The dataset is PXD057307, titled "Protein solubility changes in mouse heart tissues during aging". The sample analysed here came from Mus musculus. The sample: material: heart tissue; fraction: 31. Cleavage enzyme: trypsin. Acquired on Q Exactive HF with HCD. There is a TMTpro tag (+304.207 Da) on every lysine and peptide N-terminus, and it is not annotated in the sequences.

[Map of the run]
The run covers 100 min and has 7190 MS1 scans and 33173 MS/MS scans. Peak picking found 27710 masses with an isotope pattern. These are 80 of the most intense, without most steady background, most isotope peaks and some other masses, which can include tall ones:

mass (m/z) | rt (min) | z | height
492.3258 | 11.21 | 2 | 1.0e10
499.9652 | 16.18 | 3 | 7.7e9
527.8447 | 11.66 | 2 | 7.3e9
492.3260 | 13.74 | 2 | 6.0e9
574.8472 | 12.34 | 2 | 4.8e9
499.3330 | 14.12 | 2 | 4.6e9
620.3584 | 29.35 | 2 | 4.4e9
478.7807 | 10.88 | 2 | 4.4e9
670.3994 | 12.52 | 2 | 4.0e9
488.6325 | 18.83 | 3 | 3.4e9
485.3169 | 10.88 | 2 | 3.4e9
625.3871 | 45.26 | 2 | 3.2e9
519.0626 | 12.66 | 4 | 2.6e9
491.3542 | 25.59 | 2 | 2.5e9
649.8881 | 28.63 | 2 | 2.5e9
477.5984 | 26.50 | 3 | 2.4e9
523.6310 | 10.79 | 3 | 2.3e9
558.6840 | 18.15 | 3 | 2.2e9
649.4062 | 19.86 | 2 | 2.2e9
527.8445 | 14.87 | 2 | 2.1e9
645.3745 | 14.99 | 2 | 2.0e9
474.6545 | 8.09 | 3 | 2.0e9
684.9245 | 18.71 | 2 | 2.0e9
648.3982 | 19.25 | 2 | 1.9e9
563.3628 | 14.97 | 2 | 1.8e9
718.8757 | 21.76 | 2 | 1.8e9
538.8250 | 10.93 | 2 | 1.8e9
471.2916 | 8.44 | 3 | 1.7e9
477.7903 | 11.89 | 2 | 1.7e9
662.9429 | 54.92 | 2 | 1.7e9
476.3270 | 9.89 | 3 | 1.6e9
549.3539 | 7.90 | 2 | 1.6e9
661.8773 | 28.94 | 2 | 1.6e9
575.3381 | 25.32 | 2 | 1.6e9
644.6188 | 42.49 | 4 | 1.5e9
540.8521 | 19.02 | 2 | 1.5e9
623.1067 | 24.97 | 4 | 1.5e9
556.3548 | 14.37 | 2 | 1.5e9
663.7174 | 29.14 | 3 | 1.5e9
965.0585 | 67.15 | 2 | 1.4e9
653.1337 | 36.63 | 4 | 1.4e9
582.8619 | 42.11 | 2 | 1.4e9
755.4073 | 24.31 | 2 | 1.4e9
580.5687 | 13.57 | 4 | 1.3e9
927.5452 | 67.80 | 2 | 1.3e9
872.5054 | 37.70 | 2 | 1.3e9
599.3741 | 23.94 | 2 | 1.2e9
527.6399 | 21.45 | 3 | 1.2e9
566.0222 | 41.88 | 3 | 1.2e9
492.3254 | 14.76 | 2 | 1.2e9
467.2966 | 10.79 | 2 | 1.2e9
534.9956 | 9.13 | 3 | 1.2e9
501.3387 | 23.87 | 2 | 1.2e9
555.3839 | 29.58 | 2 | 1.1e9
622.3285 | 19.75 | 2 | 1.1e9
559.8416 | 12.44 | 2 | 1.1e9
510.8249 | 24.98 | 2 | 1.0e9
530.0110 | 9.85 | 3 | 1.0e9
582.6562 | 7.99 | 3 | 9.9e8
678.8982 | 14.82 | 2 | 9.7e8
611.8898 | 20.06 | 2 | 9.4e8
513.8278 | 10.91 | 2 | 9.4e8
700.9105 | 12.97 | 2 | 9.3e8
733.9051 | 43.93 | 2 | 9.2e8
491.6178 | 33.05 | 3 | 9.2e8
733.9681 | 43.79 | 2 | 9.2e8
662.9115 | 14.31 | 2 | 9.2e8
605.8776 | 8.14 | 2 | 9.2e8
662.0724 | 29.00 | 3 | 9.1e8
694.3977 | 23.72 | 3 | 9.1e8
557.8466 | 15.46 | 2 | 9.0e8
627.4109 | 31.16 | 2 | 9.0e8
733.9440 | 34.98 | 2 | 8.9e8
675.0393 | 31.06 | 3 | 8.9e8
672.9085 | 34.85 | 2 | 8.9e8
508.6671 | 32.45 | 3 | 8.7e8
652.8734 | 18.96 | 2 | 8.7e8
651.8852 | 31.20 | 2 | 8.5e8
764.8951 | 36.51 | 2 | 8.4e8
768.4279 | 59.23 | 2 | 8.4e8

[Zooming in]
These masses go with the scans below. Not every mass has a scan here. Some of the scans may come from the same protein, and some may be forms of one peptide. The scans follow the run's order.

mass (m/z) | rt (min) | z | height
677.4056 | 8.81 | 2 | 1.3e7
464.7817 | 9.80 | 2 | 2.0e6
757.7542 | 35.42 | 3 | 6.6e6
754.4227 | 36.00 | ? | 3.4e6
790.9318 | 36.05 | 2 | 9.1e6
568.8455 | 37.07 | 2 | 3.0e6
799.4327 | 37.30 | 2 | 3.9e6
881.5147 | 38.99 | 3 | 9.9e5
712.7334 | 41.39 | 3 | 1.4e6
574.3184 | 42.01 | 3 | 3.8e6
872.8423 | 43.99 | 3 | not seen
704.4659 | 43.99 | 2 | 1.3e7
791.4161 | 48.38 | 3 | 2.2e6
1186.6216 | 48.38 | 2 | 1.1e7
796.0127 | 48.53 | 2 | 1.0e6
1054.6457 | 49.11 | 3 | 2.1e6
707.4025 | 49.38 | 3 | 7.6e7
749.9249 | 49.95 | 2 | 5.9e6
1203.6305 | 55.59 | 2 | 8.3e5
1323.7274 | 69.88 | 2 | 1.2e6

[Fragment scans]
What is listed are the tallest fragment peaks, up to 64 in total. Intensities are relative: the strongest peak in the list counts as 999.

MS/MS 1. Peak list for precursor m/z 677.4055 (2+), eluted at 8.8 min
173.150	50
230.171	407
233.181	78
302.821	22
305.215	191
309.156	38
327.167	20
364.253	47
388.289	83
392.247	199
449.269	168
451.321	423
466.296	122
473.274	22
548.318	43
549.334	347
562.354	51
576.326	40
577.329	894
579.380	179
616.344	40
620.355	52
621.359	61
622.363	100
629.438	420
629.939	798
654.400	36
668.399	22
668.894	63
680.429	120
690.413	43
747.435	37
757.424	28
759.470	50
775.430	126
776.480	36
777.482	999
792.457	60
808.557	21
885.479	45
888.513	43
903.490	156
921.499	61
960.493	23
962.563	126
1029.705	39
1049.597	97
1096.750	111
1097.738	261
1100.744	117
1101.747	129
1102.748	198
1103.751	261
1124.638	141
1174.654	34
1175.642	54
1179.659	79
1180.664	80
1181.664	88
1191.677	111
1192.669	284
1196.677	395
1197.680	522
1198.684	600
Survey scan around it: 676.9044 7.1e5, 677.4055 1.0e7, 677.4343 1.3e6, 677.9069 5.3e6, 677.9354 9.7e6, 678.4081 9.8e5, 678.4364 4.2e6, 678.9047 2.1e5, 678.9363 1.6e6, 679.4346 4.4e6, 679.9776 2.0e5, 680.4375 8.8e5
Proposed sequence: SGQPTQK [confident, 99%]
Labelled peaks: {"y4": 777.482, "b3": 577.329, "y1": 451.321, "a3": 549.334, "b1": 392.247, "cleaved tag": 305.215, "y2": 579.380, "b2": 449.269, "b6": 903.490, "y6": 962.563, "b5": 775.430, "y3": 680.429, "prec-NH3++": 668.894, "y2-NH3": 562.354, "y4-H2O": 759.470, "a1": 364.253, "b6-H2O": 885.479, "y5-NH3": 888.513, "QPT-H2O internal": 309.156, "a5": 747.435, "b5-H2O": 757.424, "y6-NH3++": 473.274, "prec-H2O++": 668.399, "QPT internal": 327.167}

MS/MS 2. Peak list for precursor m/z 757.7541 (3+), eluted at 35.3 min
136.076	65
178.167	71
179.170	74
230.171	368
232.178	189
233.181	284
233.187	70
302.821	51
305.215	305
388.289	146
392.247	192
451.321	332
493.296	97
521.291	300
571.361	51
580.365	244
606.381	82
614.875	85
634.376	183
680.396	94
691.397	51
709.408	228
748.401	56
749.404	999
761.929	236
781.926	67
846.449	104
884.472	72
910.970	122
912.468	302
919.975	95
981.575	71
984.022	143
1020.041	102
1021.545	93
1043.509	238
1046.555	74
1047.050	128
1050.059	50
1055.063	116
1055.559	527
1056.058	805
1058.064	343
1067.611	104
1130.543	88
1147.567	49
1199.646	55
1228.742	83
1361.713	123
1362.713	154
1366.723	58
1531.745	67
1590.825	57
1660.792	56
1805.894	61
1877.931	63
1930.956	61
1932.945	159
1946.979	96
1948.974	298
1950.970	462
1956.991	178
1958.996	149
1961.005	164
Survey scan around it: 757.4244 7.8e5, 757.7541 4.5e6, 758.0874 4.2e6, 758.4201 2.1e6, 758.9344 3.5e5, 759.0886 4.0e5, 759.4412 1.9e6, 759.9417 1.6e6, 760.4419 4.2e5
Proposed sequence: SELDYMSKEEK [confident, 99%]
Labelled peaks: {"b4": 749.404, "y1": 451.321, "cleaved tag": 305.215, "b5": 912.468, "b2": 521.291, "y2": 580.365, "b6": 1043.509, "y7++": 761.929, "y3": 709.408, "b1": 392.247, "b3": 634.376, "b10++": 910.970, "b9++": 846.449, "a2": 493.296, "y6++": 680.396, "b7": 1130.543, "y5++": 614.875, "y5": 1228.742, "a3": 606.381, "a5": 884.472, "b8++": 781.926, "immonium Y": 136.076, "y3-H2O": 691.397, "y4++": 571.361}

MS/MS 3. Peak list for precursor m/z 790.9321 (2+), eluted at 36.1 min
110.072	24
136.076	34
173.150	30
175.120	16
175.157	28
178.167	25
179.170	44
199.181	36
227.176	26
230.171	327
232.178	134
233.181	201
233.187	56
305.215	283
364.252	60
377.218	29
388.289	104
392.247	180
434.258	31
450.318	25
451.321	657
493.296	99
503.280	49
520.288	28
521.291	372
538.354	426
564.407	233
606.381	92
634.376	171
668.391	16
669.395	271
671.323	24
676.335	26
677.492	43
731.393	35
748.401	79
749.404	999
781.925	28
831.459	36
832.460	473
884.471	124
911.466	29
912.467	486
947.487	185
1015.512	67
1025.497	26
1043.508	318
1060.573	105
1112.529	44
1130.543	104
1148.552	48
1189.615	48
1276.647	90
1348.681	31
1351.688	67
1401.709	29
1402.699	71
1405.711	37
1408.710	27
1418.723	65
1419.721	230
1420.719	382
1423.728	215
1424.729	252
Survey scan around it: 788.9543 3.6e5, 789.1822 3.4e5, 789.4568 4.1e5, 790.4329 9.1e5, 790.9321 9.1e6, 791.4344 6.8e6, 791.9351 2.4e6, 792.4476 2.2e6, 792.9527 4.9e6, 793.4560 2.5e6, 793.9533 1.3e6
Relative to scan 2, the neutral mass is about 690.39 Da lighter. Recurring here: scan 2's b1, b2, b3, b4, b5, b6, b7 and y1. Shifted by that mass: scan 2's y5 to 538.354 (y2 here).
Proposed sequence: SELDYMSK [confident, 99%]
Labelled peaks: {"b4": 749.404, "y1": 451.321, "b5": 912.467, "y4": 832.460, "y2": 538.354, "b2": 521.291, "b6": 1043.508, "cleaved tag": 305.215, "y3": 669.395, "y5": 947.487, "b1": 392.247, "b3": 634.376, "a5": 884.471, "y6": 1060.573, "b7": 1130.543, "a2": 493.296, "a3": 606.381, "a6": 1015.512, "a1": 364.252, "b2-H2O": 503.280, "y7": 1189.615, "b7-H2O": 1112.529, "b4-H2O": 731.393, "immonium Y": 136.076, "prec-H2O++": 781.925, "b6-H2O": 1025.497}

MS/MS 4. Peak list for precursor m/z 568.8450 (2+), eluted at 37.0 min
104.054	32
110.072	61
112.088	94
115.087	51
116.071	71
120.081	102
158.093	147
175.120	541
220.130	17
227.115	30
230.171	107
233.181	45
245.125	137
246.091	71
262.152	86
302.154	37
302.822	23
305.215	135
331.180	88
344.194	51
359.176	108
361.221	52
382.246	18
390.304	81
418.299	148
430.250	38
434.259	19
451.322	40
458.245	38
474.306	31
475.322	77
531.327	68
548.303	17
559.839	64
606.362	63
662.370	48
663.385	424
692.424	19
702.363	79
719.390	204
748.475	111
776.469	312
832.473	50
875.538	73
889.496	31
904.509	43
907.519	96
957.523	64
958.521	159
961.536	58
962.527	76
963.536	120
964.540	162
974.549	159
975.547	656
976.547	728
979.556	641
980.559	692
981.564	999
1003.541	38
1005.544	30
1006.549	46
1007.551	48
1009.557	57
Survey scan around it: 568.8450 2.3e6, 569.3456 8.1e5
Proposed sequence: LGMGLVSR [confident, 99%]
Labelled peaks: {"y1": 175.120, "b4": 663.385, "b5": 776.469, "y7": 719.390, "b1": 418.299, "y1-NH3": 158.093, "y2-NH3": 245.125, "cleaved tag": 305.215, "a5": 748.475, "GMGL internal": 359.176, "immonium R-NH3": 112.088, "y2": 262.152, "a1": 390.304, "y7-NH3": 702.363, "b2": 475.322, "b6": 875.538, "GMG internal": 246.091, "y5": 531.327, "prec-H2O++": 559.839, "b3": 606.362, "y3": 361.221, "y3-NH3": 344.194, "y6": 662.370, "MGL internal": 302.154, "immonium M": 104.054, "y4": 474.306}

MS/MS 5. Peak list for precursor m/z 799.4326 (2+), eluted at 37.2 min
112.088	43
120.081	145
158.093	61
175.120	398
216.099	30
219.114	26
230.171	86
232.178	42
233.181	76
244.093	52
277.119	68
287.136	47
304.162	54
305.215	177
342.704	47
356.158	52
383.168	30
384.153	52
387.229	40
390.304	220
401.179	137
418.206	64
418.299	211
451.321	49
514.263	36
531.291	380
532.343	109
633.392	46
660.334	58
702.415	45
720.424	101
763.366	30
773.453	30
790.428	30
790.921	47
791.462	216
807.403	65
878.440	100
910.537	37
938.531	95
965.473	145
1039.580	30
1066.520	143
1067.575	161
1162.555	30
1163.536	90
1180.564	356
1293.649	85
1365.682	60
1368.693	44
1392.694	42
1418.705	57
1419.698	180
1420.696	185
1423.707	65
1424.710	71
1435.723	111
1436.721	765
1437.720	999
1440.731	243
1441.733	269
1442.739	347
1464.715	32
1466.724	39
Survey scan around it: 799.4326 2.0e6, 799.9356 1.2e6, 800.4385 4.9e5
Proposed sequence: INTSAFELNER [confident, 99%]
Labelled peaks: {"y1": 175.120, "y4": 531.291, "y10": 1180.564, "a1": 390.304, "b5": 791.462, "b1": 418.299, "cleaved tag": 305.215, "b7": 1067.575, "immonium F": 120.081, "y8": 965.473, "y9": 1066.520, "y3-NH3": 401.179, "b2": 532.343, "b4": 720.424, "y7": 878.440, "b6": 938.531, "y10-NH3": 1163.536, "FE internal": 277.119, "y6": 807.403, "y3": 418.206, "y1-NH3": 158.093, "y5": 660.334, "y2": 304.162, "NE internal": 244.093, "y2-NH3": 287.136, "prec-NH3++": 790.921, "b3": 633.392, "b4-H2O": 702.415, "immonium R-NH3": 112.088, "a6": 910.537, "y4-NH3": 514.263, "b5-H2O": 773.453, "NT internal": 216.099, "prec-H2O++": 790.428, "y10-H2O": 1162.555, "a7": 1039.580, "AF internal": 219.114}

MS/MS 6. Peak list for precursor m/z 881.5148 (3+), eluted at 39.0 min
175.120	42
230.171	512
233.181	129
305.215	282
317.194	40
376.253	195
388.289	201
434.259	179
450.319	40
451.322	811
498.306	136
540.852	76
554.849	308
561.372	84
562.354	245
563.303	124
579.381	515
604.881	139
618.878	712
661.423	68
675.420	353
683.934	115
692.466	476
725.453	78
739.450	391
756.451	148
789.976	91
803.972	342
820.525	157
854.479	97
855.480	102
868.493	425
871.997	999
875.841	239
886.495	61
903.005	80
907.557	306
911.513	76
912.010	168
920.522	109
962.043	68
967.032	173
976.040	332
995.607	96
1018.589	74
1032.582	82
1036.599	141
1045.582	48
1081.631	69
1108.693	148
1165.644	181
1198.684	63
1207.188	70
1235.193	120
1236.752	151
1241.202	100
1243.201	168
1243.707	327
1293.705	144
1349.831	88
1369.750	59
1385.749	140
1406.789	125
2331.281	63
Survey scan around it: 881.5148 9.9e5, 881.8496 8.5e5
Proposed sequence: EEKLQLQEESQLQK [confident, 99%]
Labelled peaks: {"y1": 451.322, "b5++": 618.878, "y2": 579.381, "y3": 692.466, "b9++": 868.493, "b7++": 739.450, "b6++": 675.420, "b8++": 803.972, "b11++": 976.040, "b4++": 554.849, "y5": 907.557, "cleaved tag": 305.215, "y2-NH3": 562.354, "prec-NH3+++": 875.841, "y7": 1165.644, "b1": 434.259, "b11-H2O++": 967.032, "b10++": 912.010, "y4": 820.525, "b5": 1236.752, "b4": 1108.693, "y8": 1293.705, "y6": 1036.599, "b3++": 498.306, "y9": 1406.789, "b2": 563.303, "b3": 995.607, "b6": 1349.831, "y2-H2O": 561.372, "b12++": 1032.582, "b10-H2O++": 903.005, "y6-H2O": 1018.589}

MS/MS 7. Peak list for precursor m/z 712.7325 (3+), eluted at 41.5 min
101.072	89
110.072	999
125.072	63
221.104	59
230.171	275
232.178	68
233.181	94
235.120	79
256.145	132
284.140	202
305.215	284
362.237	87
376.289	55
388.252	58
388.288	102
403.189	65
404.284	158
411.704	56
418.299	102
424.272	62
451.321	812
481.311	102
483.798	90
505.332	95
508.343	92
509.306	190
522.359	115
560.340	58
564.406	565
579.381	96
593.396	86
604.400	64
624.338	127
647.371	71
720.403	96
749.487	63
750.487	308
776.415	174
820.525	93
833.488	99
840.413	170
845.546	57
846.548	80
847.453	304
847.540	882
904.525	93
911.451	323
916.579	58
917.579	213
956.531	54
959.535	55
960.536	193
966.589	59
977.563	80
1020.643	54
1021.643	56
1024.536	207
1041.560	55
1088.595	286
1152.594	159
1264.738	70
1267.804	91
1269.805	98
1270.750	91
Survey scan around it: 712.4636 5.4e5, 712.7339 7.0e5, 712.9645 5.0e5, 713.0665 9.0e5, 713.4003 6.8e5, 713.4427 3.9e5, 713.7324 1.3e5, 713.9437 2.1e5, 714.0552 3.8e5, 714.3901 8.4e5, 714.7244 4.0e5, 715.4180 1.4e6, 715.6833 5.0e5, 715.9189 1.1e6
Proposed sequence: M(ox)TASEALQHPWLK [confident, 99%]
Labelled peaks: {"immonium H": 110.072, "y4": 847.540, "y1": 451.321, "y2": 564.406, "b6": 911.451, "y3": 750.487, "b6-CH4SO": 847.453, "b8-CH4SO": 1088.595, "cleaved tag": 305.215, "b7": 1024.536, "PW internal": 284.140, "b7-CH4SO": 960.536, "b5-CH4SO": 776.415, "b5": 840.413, "b8": 1152.594, "PW-CO internal": 256.145, "b3": 624.338, "immonium Q": 101.072, "HP internal": 235.120, "b4-CH4SO": 647.371, "y4++": 424.272, "b3-CH4SO": 560.340}
Apparently also in the isolation window: VTVAGLAGK (2+), giving b2 505.332, y2 508.343, y3 579.381, b3 604.400, y5 749.487, y6 820.525, b6 845.546, b7 916.579, y8 1020.643

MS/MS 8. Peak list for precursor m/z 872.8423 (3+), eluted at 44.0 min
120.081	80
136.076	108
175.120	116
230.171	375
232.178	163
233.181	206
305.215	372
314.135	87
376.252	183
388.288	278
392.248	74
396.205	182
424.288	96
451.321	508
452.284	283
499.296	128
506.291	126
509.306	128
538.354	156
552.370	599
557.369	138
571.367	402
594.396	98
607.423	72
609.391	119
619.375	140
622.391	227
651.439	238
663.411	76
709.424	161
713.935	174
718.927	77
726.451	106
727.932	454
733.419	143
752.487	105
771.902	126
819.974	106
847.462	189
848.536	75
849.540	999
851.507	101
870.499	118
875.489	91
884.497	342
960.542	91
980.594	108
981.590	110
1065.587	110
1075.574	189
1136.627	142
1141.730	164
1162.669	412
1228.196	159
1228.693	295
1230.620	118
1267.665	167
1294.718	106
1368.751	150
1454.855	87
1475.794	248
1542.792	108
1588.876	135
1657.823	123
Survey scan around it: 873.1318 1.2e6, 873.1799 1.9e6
Proposed sequence: FGLSKPSEPSEPTVTK [confident, 99%]
Labelled peaks: {"y5": 849.540, "y2": 552.370, "y1": 451.321, "b8++": 727.932, "y8": 1162.669, "b5++": 571.367, "cleaved tag": 305.215, "b11++": 884.497, "b1": 452.284, "y11": 1475.794, "y3": 651.439, "b3": 622.391, "b5": 1141.730, "b4": 709.424, "b2": 509.306, "b10++": 819.974, "y4": 752.487, "a3": 594.396, "a1": 424.288, "b11-H2O++": 875.489, "PSE internal": 314.135, "b8": 1454.855, "immonium F": 120.081, "b8-H2O++": 718.927, "b7++": 663.411}

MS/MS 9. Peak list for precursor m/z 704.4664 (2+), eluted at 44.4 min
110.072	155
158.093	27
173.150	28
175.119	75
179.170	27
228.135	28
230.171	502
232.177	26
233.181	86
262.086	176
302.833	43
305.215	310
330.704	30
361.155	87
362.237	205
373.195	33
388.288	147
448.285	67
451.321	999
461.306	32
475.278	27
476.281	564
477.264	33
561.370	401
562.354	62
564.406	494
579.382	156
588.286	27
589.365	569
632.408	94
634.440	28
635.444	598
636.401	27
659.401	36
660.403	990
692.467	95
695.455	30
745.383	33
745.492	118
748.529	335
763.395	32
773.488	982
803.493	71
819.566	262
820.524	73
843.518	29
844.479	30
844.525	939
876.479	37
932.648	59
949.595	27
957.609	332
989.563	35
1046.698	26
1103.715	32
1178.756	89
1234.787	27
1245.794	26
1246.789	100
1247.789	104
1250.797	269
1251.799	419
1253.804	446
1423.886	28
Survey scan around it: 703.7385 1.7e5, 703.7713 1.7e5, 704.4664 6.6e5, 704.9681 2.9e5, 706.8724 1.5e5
Proposed sequence: GNIALAIK [confident, 99%]
Labelled peaks: {"y1": 451.321, "b4": 660.403, "b5": 773.488, "b6": 844.525, "y3": 635.444, "b3": 589.365, "b2": 476.281, "y2": 564.406, "a3": 561.370, "y4": 748.529, "b7": 957.609, "cleaved tag": 305.215, "y5": 819.566, "b1": 362.237, "a5": 745.492, "a4": 632.408, "a2": 448.285, "y6": 932.648, "prec-H2O++": 695.455, "NI internal": 228.135, "y7": 1046.698}

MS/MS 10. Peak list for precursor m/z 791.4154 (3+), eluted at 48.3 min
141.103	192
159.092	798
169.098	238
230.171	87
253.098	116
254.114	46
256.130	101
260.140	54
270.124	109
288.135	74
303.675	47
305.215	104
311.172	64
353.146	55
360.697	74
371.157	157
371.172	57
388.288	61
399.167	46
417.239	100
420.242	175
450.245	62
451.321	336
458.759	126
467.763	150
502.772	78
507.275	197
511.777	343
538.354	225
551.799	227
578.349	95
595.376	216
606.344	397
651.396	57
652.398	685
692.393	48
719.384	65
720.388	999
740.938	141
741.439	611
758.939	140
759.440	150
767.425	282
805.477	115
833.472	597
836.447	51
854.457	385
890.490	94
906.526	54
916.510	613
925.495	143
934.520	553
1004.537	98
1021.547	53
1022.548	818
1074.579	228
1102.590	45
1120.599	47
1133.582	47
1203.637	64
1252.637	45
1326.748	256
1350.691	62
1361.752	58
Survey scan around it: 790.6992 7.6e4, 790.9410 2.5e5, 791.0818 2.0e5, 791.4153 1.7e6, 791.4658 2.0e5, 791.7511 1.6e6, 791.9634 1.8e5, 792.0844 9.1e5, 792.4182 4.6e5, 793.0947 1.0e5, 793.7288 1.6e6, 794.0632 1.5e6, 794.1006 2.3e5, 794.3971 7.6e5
Proposed sequence: DSVNLTWTEPASDGGSK [confident, 99%]
Labelled peaks: {"b4": 720.388, "y8": 1022.548, "immonium W": 159.092, "y4": 652.398, "b6-H2O": 916.510, "b5": 833.472, "b6": 934.520, "b3": 606.344, "y6": 854.457, "y8++": 511.777, "y1": 451.321, "y5": 767.425, "PA internal": 169.098, "y2": 538.354, "y3": 595.376, "b2": 507.275, "PA-CO internal": 141.103, "b1": 420.242, "PASD internal": 371.157, "y7": 925.495, "a5": 805.477, "TW-H2O internal": 270.124, "cleaved tag": 305.215, "PAS internal": 256.130, "y8-H2O": 1004.537, "a3": 578.349, "y8-H2O++": 502.772, "TW internal": 288.135, "b8-H2O": 1203.637, "b9": 1350.691, "a6": 906.526, "TW-CO internal": 260.140, "y6-H2O": 836.447, "a4": 692.393, "b7": 1120.599, "y9-H2O": 1133.582, "b7-H2O": 1102.590, "y10": 1252.637}

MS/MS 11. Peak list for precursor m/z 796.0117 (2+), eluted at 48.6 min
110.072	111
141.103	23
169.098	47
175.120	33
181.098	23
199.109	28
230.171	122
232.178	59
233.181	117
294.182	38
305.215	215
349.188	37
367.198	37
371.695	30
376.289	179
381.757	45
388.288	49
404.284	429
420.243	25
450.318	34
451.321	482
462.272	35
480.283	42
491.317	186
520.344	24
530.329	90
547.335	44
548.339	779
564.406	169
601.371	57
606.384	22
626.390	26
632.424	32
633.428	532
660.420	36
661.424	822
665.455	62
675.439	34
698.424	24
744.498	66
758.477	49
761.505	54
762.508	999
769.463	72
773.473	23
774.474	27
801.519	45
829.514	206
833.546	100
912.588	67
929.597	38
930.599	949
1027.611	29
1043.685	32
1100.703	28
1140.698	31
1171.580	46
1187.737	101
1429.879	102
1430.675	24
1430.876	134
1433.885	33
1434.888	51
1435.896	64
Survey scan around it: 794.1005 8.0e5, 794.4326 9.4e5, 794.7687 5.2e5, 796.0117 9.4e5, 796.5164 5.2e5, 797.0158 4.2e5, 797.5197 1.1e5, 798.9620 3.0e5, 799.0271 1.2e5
Proposed sequence: VSGIPAPTLK [confident, 99%]
Labelled peaks: {"y4": 762.508, "y6": 930.599, "b4": 661.424, "b3": 548.339, "a4": 633.428, "y1": 451.321, "b1": 404.284, "cleaved tag": 305.215, "b6": 829.514, "b2": 491.317, "a1": 376.289, "y2": 564.406, "y9": 1187.737, "y5": 833.546, "b3-H2O": 530.329, "y6-H2O": 912.588, "y4-H2O": 744.498, "y3": 665.455, "b5": 758.477, "PA internal": 169.098, "a6": 801.519, "PAPTL internal": 480.283, "PAPT internal": 367.198, "y7": 1043.685, "b9": 1140.698, "b8": 1027.611, "y8": 1100.703, "PT internal": 199.109, "a3": 520.344, "PA-CO internal": 141.103, "PT-H2O internal": 181.098}

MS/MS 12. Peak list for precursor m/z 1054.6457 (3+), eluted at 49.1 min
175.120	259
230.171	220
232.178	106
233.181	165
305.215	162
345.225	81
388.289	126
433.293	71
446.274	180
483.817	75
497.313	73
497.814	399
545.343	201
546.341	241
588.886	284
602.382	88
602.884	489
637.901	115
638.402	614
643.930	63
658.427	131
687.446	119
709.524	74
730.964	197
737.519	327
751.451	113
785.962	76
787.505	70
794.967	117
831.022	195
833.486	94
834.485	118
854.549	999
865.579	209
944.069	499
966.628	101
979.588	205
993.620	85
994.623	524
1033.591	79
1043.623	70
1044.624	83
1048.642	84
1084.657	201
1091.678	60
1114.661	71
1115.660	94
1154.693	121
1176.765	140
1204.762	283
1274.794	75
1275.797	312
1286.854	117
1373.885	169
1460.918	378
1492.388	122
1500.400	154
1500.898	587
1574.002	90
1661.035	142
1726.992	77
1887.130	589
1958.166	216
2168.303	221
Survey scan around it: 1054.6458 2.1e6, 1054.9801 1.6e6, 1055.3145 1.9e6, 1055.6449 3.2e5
Proposed sequence: KQEPIAPESISSKPVIVTGLR [confident, 99%]
Labelled peaks: {"y8": 854.549, "b6++": 638.402, "y15": 1887.130, "b3": 994.623, "y15++": 944.069, "b5++": 602.884, "b3++": 497.814, "y11": 1460.918, "b1": 737.519, "b6": 1275.797, "b5": 1204.762, "y1": 175.120, "b4++": 546.341, "y18": 2168.303, "y16": 1958.166, "b2": 865.579, "y16++": 979.588, "y18++": 1084.657, "y5": 545.343, "y11++": 730.964, "y13++": 831.022, "y4": 446.274, "y10": 1373.885, "cleaved tag": 305.215, "y13": 1661.035, "a5": 1176.765, "y6": 658.427, "b13++": 1154.693, "y10++": 687.446, "b9++": 794.967, "y9": 1286.854, "b8++": 751.451, "a3": 966.628, "y12": 1574.002, "prec-H2O+++": 1048.642, "y3": 345.225, "b9-H2O++": 785.962, "a1": 709.524, "b2++": 433.293, "y12++": 787.505, "y9++": 643.930, "b4": 1091.678}

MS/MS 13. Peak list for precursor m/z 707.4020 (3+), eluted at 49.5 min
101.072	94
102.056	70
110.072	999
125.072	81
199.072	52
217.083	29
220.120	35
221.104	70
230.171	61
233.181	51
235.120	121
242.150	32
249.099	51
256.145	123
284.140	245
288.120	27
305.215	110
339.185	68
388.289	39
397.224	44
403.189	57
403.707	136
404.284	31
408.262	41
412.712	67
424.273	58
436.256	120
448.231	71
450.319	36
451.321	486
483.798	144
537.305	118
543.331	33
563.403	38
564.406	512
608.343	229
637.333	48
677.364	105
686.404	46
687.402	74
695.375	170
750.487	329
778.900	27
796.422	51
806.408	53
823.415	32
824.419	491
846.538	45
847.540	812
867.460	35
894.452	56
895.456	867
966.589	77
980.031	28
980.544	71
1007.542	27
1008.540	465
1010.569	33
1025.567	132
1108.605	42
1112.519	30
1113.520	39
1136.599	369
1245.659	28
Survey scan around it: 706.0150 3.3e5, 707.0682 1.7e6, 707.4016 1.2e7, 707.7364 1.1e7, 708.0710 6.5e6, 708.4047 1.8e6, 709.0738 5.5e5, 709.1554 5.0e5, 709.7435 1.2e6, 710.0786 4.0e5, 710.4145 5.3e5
Against scan 7, the neutral mass is about 15.99 Da lighter. The peaks in common include scan 7's y1, y2, y3, y4 and y4++. Moved by the same mass: that scan's b3 to 608.343, b5 to 824.419, b6 to 895.456, b7 to 1008.540, b8 to 1136.599.
Proposed sequence: MTASEALQHPWLK [confident, 99%]
Labelled peaks: {"immonium H": 110.072, "b6": 895.456, "y4": 847.540, "y2": 564.406, "b5": 824.419, "y1": 451.321, "b7": 1008.540, "b8": 1136.599, "y3": 750.487, "PW internal": 284.140, "b3": 608.343, "b4": 695.375, "PW-CO internal": 256.145, "HP internal": 235.120, "b1": 436.256, "b2": 537.305, "cleaved tag": 305.215, "b4-H2O": 677.364, "immonium Q": 101.072, "a7": 980.544, "immonium E": 102.056, "y4++": 424.273, "b5-H2O": 806.408, "SE-H2O internal": 199.072, "a5": 796.422, "b9++": 637.333, "PWL internal": 397.224, "a8": 1108.605, "a1": 408.262, "a6": 867.460, "LQ internal": 242.150, "SE internal": 217.083, "b11++": 778.900, "ASE internal": 288.120}

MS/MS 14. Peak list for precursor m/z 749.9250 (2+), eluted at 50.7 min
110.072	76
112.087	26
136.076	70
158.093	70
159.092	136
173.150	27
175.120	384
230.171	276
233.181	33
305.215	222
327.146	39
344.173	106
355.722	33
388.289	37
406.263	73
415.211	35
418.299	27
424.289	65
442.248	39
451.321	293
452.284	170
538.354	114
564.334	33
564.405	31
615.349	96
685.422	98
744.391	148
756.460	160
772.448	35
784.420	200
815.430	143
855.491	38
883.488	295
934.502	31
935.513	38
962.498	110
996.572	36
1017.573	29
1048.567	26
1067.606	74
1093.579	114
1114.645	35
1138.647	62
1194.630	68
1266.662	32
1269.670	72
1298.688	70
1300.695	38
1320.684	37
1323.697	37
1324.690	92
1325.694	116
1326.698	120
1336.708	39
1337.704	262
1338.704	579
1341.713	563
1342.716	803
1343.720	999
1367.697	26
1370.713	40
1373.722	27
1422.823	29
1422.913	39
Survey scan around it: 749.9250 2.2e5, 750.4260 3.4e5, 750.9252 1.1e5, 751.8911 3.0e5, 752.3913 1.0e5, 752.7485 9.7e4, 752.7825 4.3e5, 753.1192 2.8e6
Proposed sequence: TGTYGVLAAWR [confident, 99%]
Labelled peaks: {"y1": 175.120, "b6": 883.488, "cleaved tag": 305.215, "b5": 784.420, "immonium W": 159.092, "y10": 1093.579, "y2-NH3": 344.173, "b8": 1067.606, "b1": 406.263, "immonium Y": 136.076, "y1-NH3": 158.093, "b9": 1138.647, "LAAW internal": 442.248, "a6": 855.491, "y8": 935.513, "b7": 996.572, "y3-NH3": 415.211, "y7": 772.448, "b3": 564.334, "immonium R-NH3": 112.087}
Apparently also in the isolation window: FYEAFSK (2+), giving y1 451.321, y2 538.354, b2 615.349, y3 685.422, b3 744.391, y4 756.460, b4 815.430, b5 962.498, y6 1048.567

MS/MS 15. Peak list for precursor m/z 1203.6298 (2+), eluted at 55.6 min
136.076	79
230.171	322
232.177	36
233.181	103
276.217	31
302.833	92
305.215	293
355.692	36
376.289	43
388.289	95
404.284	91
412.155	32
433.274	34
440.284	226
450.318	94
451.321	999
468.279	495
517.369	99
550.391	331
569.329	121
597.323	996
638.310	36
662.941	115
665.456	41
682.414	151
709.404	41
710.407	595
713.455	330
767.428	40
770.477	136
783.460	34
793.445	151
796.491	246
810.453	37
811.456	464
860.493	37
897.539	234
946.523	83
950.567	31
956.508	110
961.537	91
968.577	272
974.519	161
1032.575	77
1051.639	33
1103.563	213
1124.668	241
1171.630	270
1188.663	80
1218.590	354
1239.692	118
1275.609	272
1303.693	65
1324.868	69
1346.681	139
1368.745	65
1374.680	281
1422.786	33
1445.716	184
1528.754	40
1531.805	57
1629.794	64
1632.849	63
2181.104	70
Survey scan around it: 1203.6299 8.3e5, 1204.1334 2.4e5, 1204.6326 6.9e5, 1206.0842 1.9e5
Proposed sequence: YEITYEDGVATM(ox)YVK [confident, 99%]
Labelled peaks: {"y1": 451.321, "b2": 597.323, "b3": 710.407, "b1": 468.279, "b4": 811.456, "b7": 1218.590, "y2": 550.391, "y3": 713.455, "cleaved tag": 305.215, "b9": 1374.680, "y6-CH4SO": 968.577, "b8": 1275.609, "y8-NH3": 1171.630, "y4-CH4SO": 796.491, "y8-CH4SO": 1124.668, "y5-CH4SO": 897.539, "a1": 440.284, "b6": 1103.563, "b10": 1445.716, "b5": 974.519, "b4-H2O": 793.445, "a3": 682.414, "a9": 1346.681, "a2": 569.329, "y9-CH4SO": 1239.692, "b5-H2O": 956.508, "y5": 961.537, "a5": 946.523, "y8": 1188.663, "immonium Y": 136.076, "y6": 1032.575, "y10-CH4SO": 1368.745, "y9": 1303.693, "b12-CH4SO": 1629.794, "y12-CH4SO": 1632.849, "y11-CH4SO": 1531.805, "b11-H2O": 1528.754, "y4": 860.493, "a4": 783.460, "TM(ox)Y internal": 412.155}

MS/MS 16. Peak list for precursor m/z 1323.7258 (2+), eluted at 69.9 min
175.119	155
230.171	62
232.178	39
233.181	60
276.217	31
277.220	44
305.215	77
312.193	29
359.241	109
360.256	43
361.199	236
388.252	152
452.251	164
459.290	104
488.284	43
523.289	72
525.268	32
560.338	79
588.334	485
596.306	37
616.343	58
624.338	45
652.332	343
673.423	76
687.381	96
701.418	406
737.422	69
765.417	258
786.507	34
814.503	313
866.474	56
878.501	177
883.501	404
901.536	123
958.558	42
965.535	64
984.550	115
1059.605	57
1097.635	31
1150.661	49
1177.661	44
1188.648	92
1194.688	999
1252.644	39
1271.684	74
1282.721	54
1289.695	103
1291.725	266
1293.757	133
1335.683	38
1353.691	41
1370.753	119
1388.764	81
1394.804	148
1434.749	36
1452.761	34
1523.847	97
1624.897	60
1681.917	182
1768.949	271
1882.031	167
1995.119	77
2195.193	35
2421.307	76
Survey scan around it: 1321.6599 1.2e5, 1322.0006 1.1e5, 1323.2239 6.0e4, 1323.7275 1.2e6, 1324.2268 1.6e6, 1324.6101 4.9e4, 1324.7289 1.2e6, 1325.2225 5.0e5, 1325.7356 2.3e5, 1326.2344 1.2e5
Proposed sequence: M(ox)AEILSGTETVPLTPVAQEALR [confident, 99%]
Labelled peaks: {"y11": 1194.688, "b3-CH4SO": 588.334, "b4-CH4SO": 701.418, "y8": 883.501, "b3": 652.332, "b5-CH4SO": 814.503, "y17": 1768.949, "prec-CH4SO++": 1291.725, "b4": 765.417, "y16": 1681.917, "b5": 878.501, "y18": 1882.031, "b1": 452.251, "y1": 175.119, "y13": 1394.804, "y12": 1293.757, "b6-CH4SO": 901.536, "y9": 984.550, "y3": 359.241, "b2-CH4SO": 459.290, "b10-CH4SO": 1289.695, "y14": 1523.847, "y6": 687.381, "b9-CH4SO": 1188.648, "b11-CH4SO": 1388.764, "cleaved tag": 305.215, "y19": 1995.119, "b2": 523.289, "a4": 737.422, "b6": 965.535, "y15": 1624.897, "y5": 616.343, "b8-CH4SO": 1059.605, "y8-NH3": 866.474, "a3": 624.338, "y11-NH3": 1177.661, "y4": 488.284, "b7-CH4SO": 958.558, "b10": 1353.691, "b9": 1252.644, "b10-H2O": 1335.683, "PVAQEA internal": 596.306, "b11-H2O": 1434.749, "y21": 2195.193, "b11": 1452.761, "PVAQE internal": 525.268, "y10": 1097.635, "PLT internal": 312.193}

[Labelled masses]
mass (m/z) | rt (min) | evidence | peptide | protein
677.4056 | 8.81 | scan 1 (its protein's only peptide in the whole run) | SGQPTQK | Nudt13 (rests on one peptide)
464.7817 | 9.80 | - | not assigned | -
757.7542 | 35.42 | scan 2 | SELDYMSKEEK | Ttn
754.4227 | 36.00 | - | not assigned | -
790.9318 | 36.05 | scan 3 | SELDYMSK | Ttn
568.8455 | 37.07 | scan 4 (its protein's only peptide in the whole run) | LGMGLVSR | Arfgap2 (rests on one peptide)
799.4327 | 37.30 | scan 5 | INTSAFELNER | Ttn
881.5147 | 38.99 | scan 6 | EEKLQLQEESQLQK | Hsdl2
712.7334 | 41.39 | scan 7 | M(ox)TASEALQHPWLK | Ttn
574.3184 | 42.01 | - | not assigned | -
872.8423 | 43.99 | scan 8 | FGLSKPSEPSEPTVTK | Ttn
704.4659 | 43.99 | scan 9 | GNIALAIK | Hsdl2
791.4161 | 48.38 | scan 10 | DSVNLTWTEPASDGGSK | Ttn
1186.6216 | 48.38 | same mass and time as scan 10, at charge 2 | DSVNLTWTEPASDGGSK | Ttn
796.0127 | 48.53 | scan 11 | VSGIPAPTLK | Ttn
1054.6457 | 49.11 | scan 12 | KQEPIAPESISSKPVIVTGLR | Ttn
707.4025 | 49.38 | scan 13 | MTASEALQHPWLK | Ttn
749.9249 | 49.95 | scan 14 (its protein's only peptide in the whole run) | TGTYGVLAAWR | Icam2 (rests on one peptide)
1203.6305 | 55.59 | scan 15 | YEITYEDGVATM(ox)YVK | Ttn
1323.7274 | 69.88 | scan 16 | M(ox)AEILSGTETVPLTPVAQEALR | Ttn

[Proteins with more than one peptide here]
- Scans 2, 3, 5, 7, 8, 10, 11, 12, 13, 15 and 16: 10 peptides of Titin (Ttn, A2ASS6). These scans cover residues 32925-32941, 32989-33004, 33125-33135, 33283-33295, 33404-33418, 33606-33615, 33703-33724, 34009-34019 and 34628-34648 of its 35213 residues.
- Scans 6 and 9: 2 peptides of Hydroxysteroid dehydrogenase-like protein 2 (Hsdl2, Q2TPA8). These scans cover residues 296-309 and 471-478 of its 490 residues.